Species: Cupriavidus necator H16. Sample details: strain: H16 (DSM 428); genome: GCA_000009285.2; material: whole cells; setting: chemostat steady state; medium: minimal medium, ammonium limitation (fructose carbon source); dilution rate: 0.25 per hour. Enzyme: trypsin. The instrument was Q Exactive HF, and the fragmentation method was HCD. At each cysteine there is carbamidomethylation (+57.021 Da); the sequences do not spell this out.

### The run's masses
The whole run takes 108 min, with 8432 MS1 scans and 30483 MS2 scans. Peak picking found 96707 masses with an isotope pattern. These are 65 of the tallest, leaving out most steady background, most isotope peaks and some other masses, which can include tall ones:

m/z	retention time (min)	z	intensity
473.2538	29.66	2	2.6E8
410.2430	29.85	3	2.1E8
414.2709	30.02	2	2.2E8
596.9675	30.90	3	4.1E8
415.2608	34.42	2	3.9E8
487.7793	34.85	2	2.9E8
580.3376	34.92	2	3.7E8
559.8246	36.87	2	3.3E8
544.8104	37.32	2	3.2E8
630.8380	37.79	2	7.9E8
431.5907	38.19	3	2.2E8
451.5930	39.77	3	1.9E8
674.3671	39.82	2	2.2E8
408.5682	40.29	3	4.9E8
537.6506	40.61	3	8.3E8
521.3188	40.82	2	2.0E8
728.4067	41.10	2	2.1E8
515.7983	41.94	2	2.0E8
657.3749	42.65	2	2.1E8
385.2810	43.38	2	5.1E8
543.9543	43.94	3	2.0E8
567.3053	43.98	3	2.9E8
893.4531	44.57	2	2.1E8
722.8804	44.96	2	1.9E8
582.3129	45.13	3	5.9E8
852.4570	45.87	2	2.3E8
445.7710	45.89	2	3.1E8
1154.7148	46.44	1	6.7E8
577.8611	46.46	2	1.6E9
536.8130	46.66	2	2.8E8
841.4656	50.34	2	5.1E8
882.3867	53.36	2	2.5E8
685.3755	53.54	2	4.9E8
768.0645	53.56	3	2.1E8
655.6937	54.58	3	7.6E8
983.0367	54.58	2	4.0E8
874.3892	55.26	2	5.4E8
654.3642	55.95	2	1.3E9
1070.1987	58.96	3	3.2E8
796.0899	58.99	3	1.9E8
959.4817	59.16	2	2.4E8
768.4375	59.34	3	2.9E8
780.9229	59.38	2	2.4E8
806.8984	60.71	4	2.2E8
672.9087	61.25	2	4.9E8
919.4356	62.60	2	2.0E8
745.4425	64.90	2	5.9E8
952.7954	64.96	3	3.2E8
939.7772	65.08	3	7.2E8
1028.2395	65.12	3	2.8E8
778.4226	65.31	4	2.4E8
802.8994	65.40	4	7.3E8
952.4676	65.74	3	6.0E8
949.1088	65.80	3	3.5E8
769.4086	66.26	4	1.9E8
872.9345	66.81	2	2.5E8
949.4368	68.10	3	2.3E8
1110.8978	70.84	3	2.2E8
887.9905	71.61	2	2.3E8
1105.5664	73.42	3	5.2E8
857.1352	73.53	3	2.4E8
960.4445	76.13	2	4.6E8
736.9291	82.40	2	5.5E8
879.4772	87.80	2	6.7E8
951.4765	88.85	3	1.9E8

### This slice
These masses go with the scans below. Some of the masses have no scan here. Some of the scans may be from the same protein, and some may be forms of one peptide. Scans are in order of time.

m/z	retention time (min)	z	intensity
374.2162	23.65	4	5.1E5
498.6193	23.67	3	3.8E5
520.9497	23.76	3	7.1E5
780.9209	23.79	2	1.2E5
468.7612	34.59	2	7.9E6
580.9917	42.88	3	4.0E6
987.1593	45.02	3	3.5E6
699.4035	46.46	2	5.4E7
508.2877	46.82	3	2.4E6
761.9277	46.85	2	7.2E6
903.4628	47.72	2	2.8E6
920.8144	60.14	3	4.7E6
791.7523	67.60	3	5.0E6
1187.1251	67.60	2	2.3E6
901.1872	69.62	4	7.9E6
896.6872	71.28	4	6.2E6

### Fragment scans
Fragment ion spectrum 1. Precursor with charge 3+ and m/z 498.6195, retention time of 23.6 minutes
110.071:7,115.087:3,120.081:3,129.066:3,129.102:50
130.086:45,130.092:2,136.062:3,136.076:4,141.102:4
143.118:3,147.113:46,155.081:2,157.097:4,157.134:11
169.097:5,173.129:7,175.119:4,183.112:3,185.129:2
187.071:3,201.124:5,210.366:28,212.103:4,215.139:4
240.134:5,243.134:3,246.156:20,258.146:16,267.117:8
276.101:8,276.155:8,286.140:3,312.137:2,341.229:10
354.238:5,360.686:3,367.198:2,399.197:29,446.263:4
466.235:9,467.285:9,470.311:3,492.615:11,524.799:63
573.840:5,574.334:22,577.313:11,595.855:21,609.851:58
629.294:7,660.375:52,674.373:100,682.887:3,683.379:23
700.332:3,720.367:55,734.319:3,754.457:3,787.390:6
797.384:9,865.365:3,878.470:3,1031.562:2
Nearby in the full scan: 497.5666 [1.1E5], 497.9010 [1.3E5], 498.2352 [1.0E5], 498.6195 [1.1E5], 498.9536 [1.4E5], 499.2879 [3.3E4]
Assignment: ALRPIRPEDVAEK [secure]
From: Glucose-6-phosphate 1-dehydrogenase (zwf2, Q0K136)
Identified fragments:
* 147.113 = y1
* 276.155 = y2
* 446.263 = y4
* 787.390 = y7
* 577.313 = y10(2+)
* 185.129 = b2
* 341.229 = b3
* 354.238 = b6(2+)
* 467.285 = b8(2+)
* 524.799 = b9(2+)
* 574.334 = b10(2+)
* 609.851 = b11(2+)
* 674.373 = b12(2+)
* 129.102 = y1-H2O
* 130.086 = y1-NH3
* 258.146 = y2-H2O
* 1031.562 = b9-NH3
* 157.134 = a2
* 492.615 = parent-H2O(3+)
* 286.140 = int(DVA)

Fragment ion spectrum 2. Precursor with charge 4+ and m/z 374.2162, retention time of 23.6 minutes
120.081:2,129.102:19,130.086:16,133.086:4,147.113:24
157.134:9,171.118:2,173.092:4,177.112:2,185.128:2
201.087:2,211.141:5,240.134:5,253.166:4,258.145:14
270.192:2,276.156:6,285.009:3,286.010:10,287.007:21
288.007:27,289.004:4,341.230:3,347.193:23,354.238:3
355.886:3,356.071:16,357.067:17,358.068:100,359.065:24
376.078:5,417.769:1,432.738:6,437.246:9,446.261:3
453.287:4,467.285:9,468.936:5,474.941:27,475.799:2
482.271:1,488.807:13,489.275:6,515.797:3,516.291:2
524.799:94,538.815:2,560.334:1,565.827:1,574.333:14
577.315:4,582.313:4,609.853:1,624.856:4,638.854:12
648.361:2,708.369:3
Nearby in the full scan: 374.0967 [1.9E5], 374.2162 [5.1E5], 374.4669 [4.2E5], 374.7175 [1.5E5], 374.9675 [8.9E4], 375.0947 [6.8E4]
The same neutral mass as scan 1, at another charge and at about the same time. Shared peaks include scan 1's b8(2+), b9(2+), b10(2+), b11(2+), y1, y2, y4 and y10(2+).
Assignment: ALRPIRPEDVAEK [secure]
From: Glucose-6-phosphate 1-dehydrogenase (zwf2, Q0K136)
Identified fragments:
* 147.113 = y1
* 276.156 = y2
* 347.193 = y3
* 446.261 = y4
* 577.315 = y10(2+)
* 437.246 = y11(3+)
* 474.941 = y12(3+)
* 185.128 = b2
* 341.230 = b3
* 171.118 = b3(2+)
* 354.238 = b6(2+)
* 467.285 = b8(2+)
* 524.799 = b9(2+)
* 574.333 = b10(2+)
* 609.853 = b11(2+)
* 129.102 = y1-H2O
* 130.086 = y1-NH3
* 258.145 = y2-H2O
* 515.797 = b9-H2O(2+)
* 516.291 = b9-NH3(2+)
* 157.134 = a2
* 173.092 = int(AE-CO)
* 201.087 = int(AE)
* 270.192 = int(LR)
* 708.369 = int(PIRPED)

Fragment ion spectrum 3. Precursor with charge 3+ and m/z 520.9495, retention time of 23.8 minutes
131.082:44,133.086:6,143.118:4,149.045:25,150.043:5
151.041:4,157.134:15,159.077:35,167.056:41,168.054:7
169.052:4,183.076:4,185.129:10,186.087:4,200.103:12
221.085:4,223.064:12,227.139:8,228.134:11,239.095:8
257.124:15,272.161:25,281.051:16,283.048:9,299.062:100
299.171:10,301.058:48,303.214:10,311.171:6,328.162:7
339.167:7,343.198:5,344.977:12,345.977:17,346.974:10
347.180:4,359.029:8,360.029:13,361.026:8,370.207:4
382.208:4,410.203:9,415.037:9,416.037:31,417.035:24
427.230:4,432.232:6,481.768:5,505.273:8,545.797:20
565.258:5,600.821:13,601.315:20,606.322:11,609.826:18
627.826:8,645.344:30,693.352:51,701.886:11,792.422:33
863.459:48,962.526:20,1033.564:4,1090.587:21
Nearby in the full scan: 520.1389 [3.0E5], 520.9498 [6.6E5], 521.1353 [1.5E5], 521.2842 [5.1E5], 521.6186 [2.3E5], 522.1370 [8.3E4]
Assignment: SALAQGAVAVSTSDRK [secure]
From: Glycerol-3-phosphate responsive antiterminator (H16_B1196, Q0K1Y7)
Identified fragments:
* 303.214 = y2
* 505.273 = y4
* 606.322 = y5
* 693.352 = y6
* 347.180 = y6(2+)
* 792.422 = y7
* 863.459 = y8
* 432.232 = y8(2+)
* 962.526 = y9
* 481.768 = y9(2+)
* 1033.564 = y10
* 1090.587 = y11
* 545.797 = y11(2+)
* 609.826 = y12(2+)
* 645.344 = y13(2+)
* 701.886 = y14(2+)
* 159.077 = b2
* 272.161 = b3
* 343.198 = b4
* 600.821 = y12-H2O(2+)
* 601.315 = y12-NH3(2+)
* 131.082 = a2
* 157.134 = int(AL-CO)
* 185.129 = int(AL)
* 186.087 = int(QG)
* 200.103 = int(AQ)
* 228.134 = int(GAV)
* 257.124 = int(AQG)
* 299.171 = int(GAVA)
* 328.162 = int(AQGA)
* 370.207 = int(LAQG)

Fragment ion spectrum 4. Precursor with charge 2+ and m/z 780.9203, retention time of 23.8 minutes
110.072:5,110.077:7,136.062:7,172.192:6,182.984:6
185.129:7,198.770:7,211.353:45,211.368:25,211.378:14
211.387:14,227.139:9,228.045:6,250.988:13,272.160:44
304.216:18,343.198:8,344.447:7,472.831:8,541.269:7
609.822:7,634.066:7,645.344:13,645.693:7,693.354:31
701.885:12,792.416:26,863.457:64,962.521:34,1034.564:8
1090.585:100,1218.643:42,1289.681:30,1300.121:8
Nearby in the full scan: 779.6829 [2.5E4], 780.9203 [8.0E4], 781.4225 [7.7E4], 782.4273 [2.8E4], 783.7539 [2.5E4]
The same neutral mass as scan 3, in a different charge state and at about the same time. The peaks in common include scan 3's y6, y7, y8, y9, y11, y12(2+), y13(2+) and y14(2+).
Assignment: SALAQGAVAVSTSDRK [secure]
From: Glycerol-3-phosphate responsive antiterminator (H16_B1196, Q0K1Y7)
Identified fragments:
* 693.354 = y6
* 792.416 = y7
* 863.457 = y8
* 962.521 = y9
* 1090.585 = y11
* 1218.643 = y12
* 609.822 = y12(2+)
* 1289.681 = y13
* 645.344 = y13(2+)
* 701.885 = y14(2+)
* 272.160 = b3
* 343.198 = b4
* 185.129 = int(AL)

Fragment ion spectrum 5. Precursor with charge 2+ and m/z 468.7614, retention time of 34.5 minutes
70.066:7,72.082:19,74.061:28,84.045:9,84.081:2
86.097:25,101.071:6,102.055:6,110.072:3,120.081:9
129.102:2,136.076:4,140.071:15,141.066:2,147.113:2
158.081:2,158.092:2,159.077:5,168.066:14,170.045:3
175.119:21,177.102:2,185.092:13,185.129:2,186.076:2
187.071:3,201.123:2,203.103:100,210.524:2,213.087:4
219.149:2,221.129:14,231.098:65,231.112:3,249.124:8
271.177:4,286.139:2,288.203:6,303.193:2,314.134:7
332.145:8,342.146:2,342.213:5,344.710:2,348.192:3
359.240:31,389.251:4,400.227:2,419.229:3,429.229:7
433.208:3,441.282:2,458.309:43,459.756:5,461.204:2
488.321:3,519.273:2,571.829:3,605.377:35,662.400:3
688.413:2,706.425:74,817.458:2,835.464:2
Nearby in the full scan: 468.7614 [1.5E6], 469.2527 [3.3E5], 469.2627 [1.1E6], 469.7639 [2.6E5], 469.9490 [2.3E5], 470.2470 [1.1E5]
Assignment: TETFVAIR [secure]
From: Glucose-6-phosphate 1-dehydrogenase (zwf2, Q0K136)
Identified fragments:
* 175.119 = y1
* 288.203 = y2
* 359.240 = y3
* 458.309 = y4
* 605.377 = y5
* 303.193 = y5(2+)
* 706.425 = y6
* 835.464 = y7
* 231.098 = b2
* 332.145 = b3
* 158.092 = y1-NH3
* 271.177 = y2-NH3
* 342.213 = y3-NH3
* 441.282 = y4-NH3
* 688.413 = y6-H2O
* 344.710 = y6-H2O(2+)
* 817.458 = y7-H2O
* 213.087 = b2-H2O
* 314.134 = b3-H2O
* 461.204 = b4-H2O
* 74.061 = a1
* 203.103 = a2
* 459.756 = parent-H2O(2+)
* 185.129 = int(AI)
* 221.129 = int(TF-CO)
* 231.112 = int(TF-H2O)
* 249.124 = int(TF)
* 348.192 = int(TFV)
* 419.229 = int(TFVA)
* 72.082 = imm(V)
* 84.045 = imm(E-H2O)
* 86.097 = imm(L/I)
* 102.055 = imm(E)
* 120.081 = imm(F)

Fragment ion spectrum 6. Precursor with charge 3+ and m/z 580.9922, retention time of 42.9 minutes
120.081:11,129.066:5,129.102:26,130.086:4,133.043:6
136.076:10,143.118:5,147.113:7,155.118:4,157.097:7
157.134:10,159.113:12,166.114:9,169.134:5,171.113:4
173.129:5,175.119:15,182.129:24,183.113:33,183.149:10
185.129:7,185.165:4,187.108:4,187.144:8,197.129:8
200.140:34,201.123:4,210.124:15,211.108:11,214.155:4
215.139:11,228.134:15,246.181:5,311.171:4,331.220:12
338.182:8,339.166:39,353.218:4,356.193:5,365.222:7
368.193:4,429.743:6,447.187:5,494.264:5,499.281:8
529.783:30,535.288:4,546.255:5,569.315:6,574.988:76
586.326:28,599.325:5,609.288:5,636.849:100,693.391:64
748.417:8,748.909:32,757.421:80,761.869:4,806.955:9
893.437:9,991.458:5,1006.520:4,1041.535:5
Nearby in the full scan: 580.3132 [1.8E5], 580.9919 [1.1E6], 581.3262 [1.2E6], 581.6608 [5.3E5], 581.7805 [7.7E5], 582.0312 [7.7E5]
Assignment: QVQITIAEELGVERR [secure]
From: Glucose-6-phosphate 1-dehydrogenase (zwf2, Q0K136)
Identified fragments:
* 175.119 = y1
* 331.220 = y2
* 166.114 = y2(2+)
* 365.222 = y6(2+)
* 429.743 = y7(2+)
* 494.264 = y8(2+)
* 529.783 = y9(2+)
* 586.326 = y10(2+)
* 636.849 = y11(2+)
* 693.391 = y12(2+)
* 757.421 = y13(2+)
* 806.955 = y14(2+)
* 228.134 = b2
* 356.193 = b3
* 599.325 = y5-NH3
* 1041.535 = y9-NH3
* 748.417 = y13-H2O(2+)
* 748.909 = y13-NH3(2+)
* 210.124 = b2-H2O
* 211.108 = b2-NH3
* 338.182 = b3-H2O
* 339.166 = b3-NH3
* 200.140 = a2
* 574.988 = parent-H2O(3+)
* 129.102 = int(GV-CO)
* 143.118 = int(LG-CO)
* 157.097 = int(GV)
* 157.134 = int(IA-CO)
* 171.113 = int(LG)
* 185.129 = int(IA)
* 187.144 = int(IT-CO)
* 197.129 = int(IT-H2O)
* 215.139 = int(IT)

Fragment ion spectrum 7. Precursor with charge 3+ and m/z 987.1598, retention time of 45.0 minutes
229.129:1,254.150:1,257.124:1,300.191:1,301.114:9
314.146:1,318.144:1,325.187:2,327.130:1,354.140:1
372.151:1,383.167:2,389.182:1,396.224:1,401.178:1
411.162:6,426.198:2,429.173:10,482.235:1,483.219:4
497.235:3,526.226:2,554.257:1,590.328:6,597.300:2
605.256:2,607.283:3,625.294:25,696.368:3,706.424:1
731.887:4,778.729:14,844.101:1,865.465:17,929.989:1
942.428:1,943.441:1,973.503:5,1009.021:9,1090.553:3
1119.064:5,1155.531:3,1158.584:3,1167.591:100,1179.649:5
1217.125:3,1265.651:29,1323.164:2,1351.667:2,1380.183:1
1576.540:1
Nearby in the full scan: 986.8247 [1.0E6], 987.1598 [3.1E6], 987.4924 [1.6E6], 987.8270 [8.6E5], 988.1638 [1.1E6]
Assignment: GAAGGDPVPGYASEPGIAPDSRTETFVAIR picked at isotope +1 [secure]
From: Glucose-6-phosphate 1-dehydrogenase (zwf2, Q0K136)
Identified fragments:
* 706.424 = y6
* 1179.649 = y10
* 590.328 = y10(2+)
* 696.368 = y12(2+)
* 731.887 = y13(2+)
* 865.465 = y16(2+)
* 929.989 = y17(2+)
* 973.503 = y18(2+)
* 1009.021 = y19(2+)
* 1090.553 = y20(2+)
* 1119.064 = y21(2+)
* 1167.591 = y22(2+)
* 1217.125 = y23(2+)
* 1265.651 = y24(2+)
* 1323.164 = y25(2+)
* 1351.667 = y26(2+)
* 1380.183 = y27(2+)
* 257.124 = b4
* 314.146 = b5
* 429.173 = b6
* 526.226 = b7
* 625.294 = b8
* 942.428 = b11
* 1158.584 = y22-H2O(2+)
* 411.162 = b6-H2O
* 607.283 = b8-H2O
* 229.129 = a4
* 401.178 = a6
* 597.300 = a8
* 254.150 = int(VPG)
* 301.114 = int(AGGD)
* 318.144 = int(PGY)
* 327.130 = int(GGDP)
* 389.182 = int(PGYA)
* 605.256 = int(PGYASE)

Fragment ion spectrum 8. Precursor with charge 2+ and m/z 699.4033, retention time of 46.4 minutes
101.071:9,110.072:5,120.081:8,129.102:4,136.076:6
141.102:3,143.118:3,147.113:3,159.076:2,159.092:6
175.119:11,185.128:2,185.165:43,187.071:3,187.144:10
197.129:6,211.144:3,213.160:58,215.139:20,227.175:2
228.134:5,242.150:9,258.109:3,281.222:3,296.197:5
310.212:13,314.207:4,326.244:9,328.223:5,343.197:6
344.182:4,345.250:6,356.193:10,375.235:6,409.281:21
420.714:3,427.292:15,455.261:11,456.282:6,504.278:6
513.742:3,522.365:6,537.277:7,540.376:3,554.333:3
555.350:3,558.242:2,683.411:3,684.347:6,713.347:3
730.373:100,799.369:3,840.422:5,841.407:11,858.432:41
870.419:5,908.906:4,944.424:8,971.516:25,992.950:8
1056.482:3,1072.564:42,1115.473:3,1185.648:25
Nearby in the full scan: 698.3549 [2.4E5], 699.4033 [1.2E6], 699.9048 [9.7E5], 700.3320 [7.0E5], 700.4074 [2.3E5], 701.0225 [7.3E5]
Assignment: LVITLQPEESIR [secure]
From: Glucose-6-phosphate 1-dehydrogenase (zwf2, Q0K136)
Identified fragments:
* 175.119 = y1
* 375.235 = y3
* 504.278 = y4
* 730.373 = y6
* 858.432 = y7
* 971.516 = y8
* 1072.564 = y9
* 1185.648 = y10
* 213.160 = b2
* 326.244 = b3
* 427.292 = b4
* 540.376 = b5
* 713.347 = y6-NH3
* 840.422 = y7-H2O
* 841.407 = y7-NH3
* 420.714 = y7-H2O(2+)
* 409.281 = b4-H2O
* 522.365 = b5-H2O
* 185.165 = a2
* 187.144 = int(IT-CO)
* 197.129 = int(IT-H2O)
* 215.139 = int(IT)
* 242.150 = int(LQ)
* 296.197 = int(VIT-H2O)
* 310.212 = int(ITL-H2O)
* 314.207 = int(VIT)
* 328.223 = int(ITL)
* 343.197 = int(TLQ)
* 456.282 = int(ITLQ)
* 101.071 = imm(Q)

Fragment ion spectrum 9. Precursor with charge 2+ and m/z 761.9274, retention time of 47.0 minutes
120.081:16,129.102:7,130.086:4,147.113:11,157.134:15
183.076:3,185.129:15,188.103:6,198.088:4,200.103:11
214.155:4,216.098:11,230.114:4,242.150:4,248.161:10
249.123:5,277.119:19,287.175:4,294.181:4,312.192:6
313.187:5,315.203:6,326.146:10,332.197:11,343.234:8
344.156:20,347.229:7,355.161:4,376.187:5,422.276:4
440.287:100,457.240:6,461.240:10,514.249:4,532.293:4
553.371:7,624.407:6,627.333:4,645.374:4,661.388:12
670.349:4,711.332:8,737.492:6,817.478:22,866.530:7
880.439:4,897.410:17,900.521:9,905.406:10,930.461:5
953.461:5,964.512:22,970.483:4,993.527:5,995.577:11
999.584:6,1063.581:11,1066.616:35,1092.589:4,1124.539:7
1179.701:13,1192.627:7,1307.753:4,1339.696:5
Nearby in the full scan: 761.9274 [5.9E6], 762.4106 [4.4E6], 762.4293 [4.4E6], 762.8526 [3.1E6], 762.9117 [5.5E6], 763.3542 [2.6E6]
Assignment: NTQIAEELALPPVK [secure]
From: Iron-sulfur cluster assembly scaffold protein IscU (iscU, Q0KCH1)
Identified fragments:
* 147.113 = y1
* 343.234 = y3
* 440.287 = y4
* 553.371 = y5
* 624.407 = y6
* 737.492 = y7
* 866.530 = y8
* 995.577 = y9
* 1066.616 = y10
* 1179.701 = y11
* 1307.753 = y12
* 216.098 = b2
* 344.156 = b3
* 457.240 = b4
* 970.483 = b9
* 129.102 = y1-H2O
* 130.086 = y1-NH3
* 422.276 = y4-H2O
* 645.374 = y12-H2O(2+)
* 198.088 = b2-H2O
* 326.146 = b3-H2O
* 953.461 = b9-NH3
* 188.103 = a2
* 214.155 = int(QI-CO)
* 230.114 = int(TQ)
* 242.150 = int(QI)
* 294.181 = int(PPV)
* 313.187 = int(QIA)
Probably co-isolated: AIFEVM(ox)GVTNVVTK/2 at m/z 762.41, with b2 185.129, y2 248.161, b3 332.197, y3 347.229, b4 461.240, y6 661.388, y8 817.478, y9 964.512, y10 1063.581, y11 1192.627, y12 1339.696

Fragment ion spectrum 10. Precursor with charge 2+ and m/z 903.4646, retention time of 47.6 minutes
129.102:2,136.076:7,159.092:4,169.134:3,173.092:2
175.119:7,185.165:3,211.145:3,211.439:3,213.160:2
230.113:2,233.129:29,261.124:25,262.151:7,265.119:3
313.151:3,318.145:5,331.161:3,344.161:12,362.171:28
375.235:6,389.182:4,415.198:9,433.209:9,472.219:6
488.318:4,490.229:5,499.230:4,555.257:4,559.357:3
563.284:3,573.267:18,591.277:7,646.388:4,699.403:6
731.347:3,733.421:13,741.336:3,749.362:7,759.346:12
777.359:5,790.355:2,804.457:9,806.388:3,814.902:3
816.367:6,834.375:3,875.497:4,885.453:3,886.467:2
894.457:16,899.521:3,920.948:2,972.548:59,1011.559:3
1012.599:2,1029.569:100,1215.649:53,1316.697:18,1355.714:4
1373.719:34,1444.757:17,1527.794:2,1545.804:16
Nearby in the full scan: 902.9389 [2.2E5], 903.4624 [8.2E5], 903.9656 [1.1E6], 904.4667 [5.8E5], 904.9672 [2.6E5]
Assignment: PYTAGTWGPAASSALLSR [secure]
From: Glucose-6-phosphate 1-dehydrogenase (zwf2, Q0K136)
Identified fragments:
* 175.119 = y1
* 262.151 = y2
* 375.235 = y3
* 488.318 = y4
* 559.357 = y5
* 646.388 = y6
* 733.421 = y7
* 804.457 = y8
* 875.497 = y9
* 972.548 = y10
* 1029.569 = y11
* 1215.649 = y12
* 1316.697 = y13
* 1373.719 = y14
* 1444.757 = y15
* 1545.804 = y16
* 261.124 = b2
* 362.171 = b3
* 433.209 = b4
* 490.229 = b5
* 591.277 = b6
* 777.359 = b7
* 834.375 = b8
* 1011.559 = y11-H2O
* 1355.714 = y14-H2O
* 1527.794 = y16-H2O
* 344.161 = b3-H2O
* 415.198 = b4-H2O
* 472.219 = b5-H2O
* 573.267 = b6-H2O
* 759.346 = b7-H2O
* 816.367 = b8-H2O
* 233.129 = a2
* 563.284 = a6
* 749.362 = a7
* 806.388 = a8
* 894.457 = parent-H2O(2+)
* 173.092 = int(TA)
* 230.113 = int(TAG)
* 265.119 = int(YT)
* 331.161 = int(TAGT)
* 136.076 = imm(Y)
* 159.092 = imm(W)

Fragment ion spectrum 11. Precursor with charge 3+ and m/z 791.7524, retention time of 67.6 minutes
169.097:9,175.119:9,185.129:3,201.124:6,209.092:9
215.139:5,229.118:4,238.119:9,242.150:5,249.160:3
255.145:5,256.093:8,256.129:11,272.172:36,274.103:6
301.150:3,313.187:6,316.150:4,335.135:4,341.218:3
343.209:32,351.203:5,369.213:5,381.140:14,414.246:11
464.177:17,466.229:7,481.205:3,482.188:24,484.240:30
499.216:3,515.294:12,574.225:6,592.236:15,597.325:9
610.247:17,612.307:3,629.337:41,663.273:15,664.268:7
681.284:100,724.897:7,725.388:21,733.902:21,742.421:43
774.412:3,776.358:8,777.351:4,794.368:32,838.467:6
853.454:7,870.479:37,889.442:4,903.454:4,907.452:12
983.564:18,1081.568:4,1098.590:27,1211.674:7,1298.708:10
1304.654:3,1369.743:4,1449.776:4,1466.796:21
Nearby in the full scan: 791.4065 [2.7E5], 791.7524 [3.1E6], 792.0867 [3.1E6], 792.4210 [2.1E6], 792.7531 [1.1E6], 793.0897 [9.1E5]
Assignment: (pyro)-QPGDTQALIPASLDLQLNTAAPR [secure]
From: Glucose-6-phosphate 1-dehydrogenase (zwf2, Q0K136)
Identified fragments:
* 175.119 = y1
* 272.172 = y2
* 343.209 = y3
* 414.246 = y4
* 515.294 = y5
* 629.337 = y6
* 742.421 = y7
* 870.479 = y8
* 983.564 = y9
* 1098.590 = y10
* 1211.674 = y11
* 1298.708 = y12
* 1369.743 = y13
* 1466.796 = y14
* 733.902 = y14(2+)
* 209.092 = b2
* 381.140 = b4
* 482.188 = b5
* 610.247 = b6
* 681.284 = b7
* 794.368 = b8
* 907.452 = b9
* 255.145 = y2-NH3
* 612.307 = y6-NH3
* 725.388 = y7-NH3
* 853.454 = y8-NH3
* 1081.568 = y10-NH3
* 1449.776 = y14-NH3
* 724.897 = y14-H2O(2+)
* 838.467 = y16-NH3(2+)
* 464.177 = b5-H2O
* 592.236 = b6-H2O
* 663.273 = b7-H2O
* 776.358 = b8-H2O
* 889.442 = b9-H2O
* 238.119 = a3
* 169.097 = int(PA)
* 185.129 = int(AL)
* 201.124 = int(SL)
* 229.118 = int(LD)
* 242.150 = int(LQ)
* 256.093 = int(GDT-H2O)
* 256.129 = int(PAS)
* 274.103 = int(GDT)
* 301.150 = int(TQA)
* 313.187 = int(QAL)
* 316.150 = int(SLD)
* 369.213 = int(IPAS)
* 484.240 = int(PASLD)
* 499.216 = int(PGDTQ)
* 597.325 = int(PASLDL)

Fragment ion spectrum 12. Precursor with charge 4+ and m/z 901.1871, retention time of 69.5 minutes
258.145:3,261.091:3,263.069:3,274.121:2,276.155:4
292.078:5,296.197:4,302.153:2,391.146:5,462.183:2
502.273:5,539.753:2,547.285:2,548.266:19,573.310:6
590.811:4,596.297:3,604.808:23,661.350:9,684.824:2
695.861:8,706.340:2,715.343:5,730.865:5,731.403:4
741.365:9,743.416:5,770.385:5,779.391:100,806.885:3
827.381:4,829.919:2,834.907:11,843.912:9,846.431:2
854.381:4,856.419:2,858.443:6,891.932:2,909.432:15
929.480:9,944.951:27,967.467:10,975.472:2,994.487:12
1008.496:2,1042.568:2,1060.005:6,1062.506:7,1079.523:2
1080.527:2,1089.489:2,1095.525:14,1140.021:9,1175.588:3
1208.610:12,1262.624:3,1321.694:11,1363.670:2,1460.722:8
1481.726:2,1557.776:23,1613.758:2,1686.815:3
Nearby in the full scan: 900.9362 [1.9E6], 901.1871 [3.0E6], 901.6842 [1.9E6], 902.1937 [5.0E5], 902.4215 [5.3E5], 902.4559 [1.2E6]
Assignment: DM(ox)VQNHLLQLLCMVAMEPPTSLSEDAIRDEK picked at isotope +2 [secure]
From: Glucose-6-phosphate 1-dehydrogenase (zwf2, Q0K136)
Identified fragments:
* 276.155 = y2
* 547.285 = y4
* 731.403 = y6
* 846.431 = y7
* 975.472 = y8
* 1062.506 = y9
* 1175.588 = y10
* 1262.624 = y11
* 1363.670 = y12
* 1460.722 = y13
* 730.865 = y13(2+)
* 1557.776 = y14
* 779.391 = y14(2+)
* 1686.815 = y15
* 843.912 = y15(2+)
* 909.432 = y16(2+)
* 944.951 = y17(2+)
* 994.487 = y18(2+)
* 1060.005 = y19(2+)
* 1140.021 = y20(2+)
* 263.069 = b2
* 854.381 = b7
* 967.467 = b8
* 1095.525 = b9
* 548.266 = b9(2+)
* 1208.610 = b10
* 604.808 = b10(2+)
* 1321.694 = b11
* 661.350 = b11(2+)
* 1481.726 = b12
* 741.365 = b12(2+)
* 806.885 = b13(2+)
* 856.419 = b14(2+)
* 891.932 = b15(2+)
* 258.145 = y2-H2O
* 770.385 = y14-H2O(2+)
* 834.907 = y15-H2O(2+)
* 539.753 = b9-NH3(2+)
* 596.297 = b10-NH3(2+)
* 261.091 = int(ME)
* 274.121 = int(LC)
* 292.078 = int(CM)
* 302.153 = int(MVA)
* 391.146 = int(CMV)
* 462.183 = int(CMVA)

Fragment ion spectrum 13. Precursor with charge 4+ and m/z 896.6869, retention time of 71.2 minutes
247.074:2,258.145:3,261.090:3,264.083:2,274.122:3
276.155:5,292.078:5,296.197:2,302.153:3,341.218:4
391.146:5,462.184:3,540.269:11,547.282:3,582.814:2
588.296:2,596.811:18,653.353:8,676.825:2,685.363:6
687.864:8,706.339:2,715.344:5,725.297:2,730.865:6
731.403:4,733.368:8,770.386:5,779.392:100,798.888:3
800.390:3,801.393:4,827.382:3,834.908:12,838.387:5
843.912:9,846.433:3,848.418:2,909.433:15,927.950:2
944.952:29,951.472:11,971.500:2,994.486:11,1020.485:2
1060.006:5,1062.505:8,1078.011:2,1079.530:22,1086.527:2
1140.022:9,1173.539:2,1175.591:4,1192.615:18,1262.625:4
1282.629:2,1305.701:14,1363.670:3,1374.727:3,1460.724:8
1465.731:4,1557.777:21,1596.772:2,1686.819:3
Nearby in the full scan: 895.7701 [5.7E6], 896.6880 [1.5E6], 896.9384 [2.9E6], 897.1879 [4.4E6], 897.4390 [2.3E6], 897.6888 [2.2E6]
Assignment: DMVQNHLLQLLCMVAMEPPTSLSEDAIRDEK [secure]
From: Glucose-6-phosphate 1-dehydrogenase (zwf2, Q0K136)
Identified fragments:
* 276.155 = y2
* 547.282 = y4
* 731.403 = y6
* 846.433 = y7
* 1062.505 = y9
* 1175.591 = y10
* 588.296 = y10(2+)
* 1262.625 = y11
* 1363.670 = y12
* 1460.724 = y13
* 730.865 = y13(2+)
* 1557.777 = y14
* 779.392 = y14(2+)
* 1686.819 = y15
* 843.912 = y15(2+)
* 909.433 = y16(2+)
* 944.952 = y17(2+)
* 994.486 = y18(2+)
* 1060.006 = y19(2+)
* 1140.022 = y20(2+)
* 247.074 = b2
* 725.297 = b6
* 838.387 = b7
* 951.472 = b8
* 1079.530 = b9
* 540.269 = b9(2+)
* 1192.615 = b10
* 596.811 = b10(2+)
* 1305.701 = b11
* 653.353 = b11(2+)
* 1465.731 = b12
* 733.368 = b12(2+)
* 1596.772 = b13
* 798.888 = b13(2+)
* 848.418 = b14(2+)
* 258.145 = y2-H2O
* 770.386 = y14-H2O(2+)
* 834.908 = y15-H2O(2+)
* 261.090 = int(ME)
* 264.083 = int(CM-CO)
* 274.122 = int(LC)
* 292.078 = int(CM)
* 302.153 = int(MVA)
* 391.146 = int(CMV)
* 462.184 = int(CMVA)

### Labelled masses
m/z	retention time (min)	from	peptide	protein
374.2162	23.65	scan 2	ALRPIRPEDVAEK	zwf2
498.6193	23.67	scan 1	ALRPIRPEDVAEK	zwf2
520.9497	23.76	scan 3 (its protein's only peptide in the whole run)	SALAQGAVAVSTSDRK	Glycerol-3-phosphate responsive antiterminator (Q0K1Y7) (rests on one peptide)
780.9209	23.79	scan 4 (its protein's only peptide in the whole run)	SALAQGAVAVSTSDRK	Glycerol-3-phosphate responsive antiterminator (Q0K1Y7) (rests on one peptide)
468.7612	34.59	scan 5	TETFVAIR	zwf2
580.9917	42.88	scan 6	QVQITIAEELGVERR	zwf2
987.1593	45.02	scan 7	GAAGGDPVPGYASEPGIAPDSRTETFVAIR picked at isotope +1	zwf2
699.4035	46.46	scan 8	LVITLQPEESIR	zwf2
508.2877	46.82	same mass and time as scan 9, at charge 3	NTQIAEELALPPVK	iscU
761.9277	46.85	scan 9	NTQIAEELALPPVK	iscU
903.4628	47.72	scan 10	PYTAGTWGPAASSALLSR	zwf2
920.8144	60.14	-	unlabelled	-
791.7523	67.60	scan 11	(pyro)-QPGDTQALIPASLDLQLNTAAPR	zwf2
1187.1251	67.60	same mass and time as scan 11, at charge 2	(pyro)-QPGDTQALIPASLDLQLNTAAPR	zwf2
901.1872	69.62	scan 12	DM(ox)VQNHLLQLLCMVAMEPPTSLSEDAIRDEK picked at isotope +2	zwf2
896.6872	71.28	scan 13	DMVQNHLLQLLCMVAMEPPTSLSEDAIRDEK	zwf2

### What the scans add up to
- Scans 1, 2, 5, 6, 7, 8, 10, 11, 12 and 13: 8 peptides of Glucose-6-phosphate 1-dehydrogenase (zwf2, Q0K136). These scans cover residues 217-231, 243-273, 279-291, 300-329, 381-392, 399-421 and 472-489 of its 498 residues.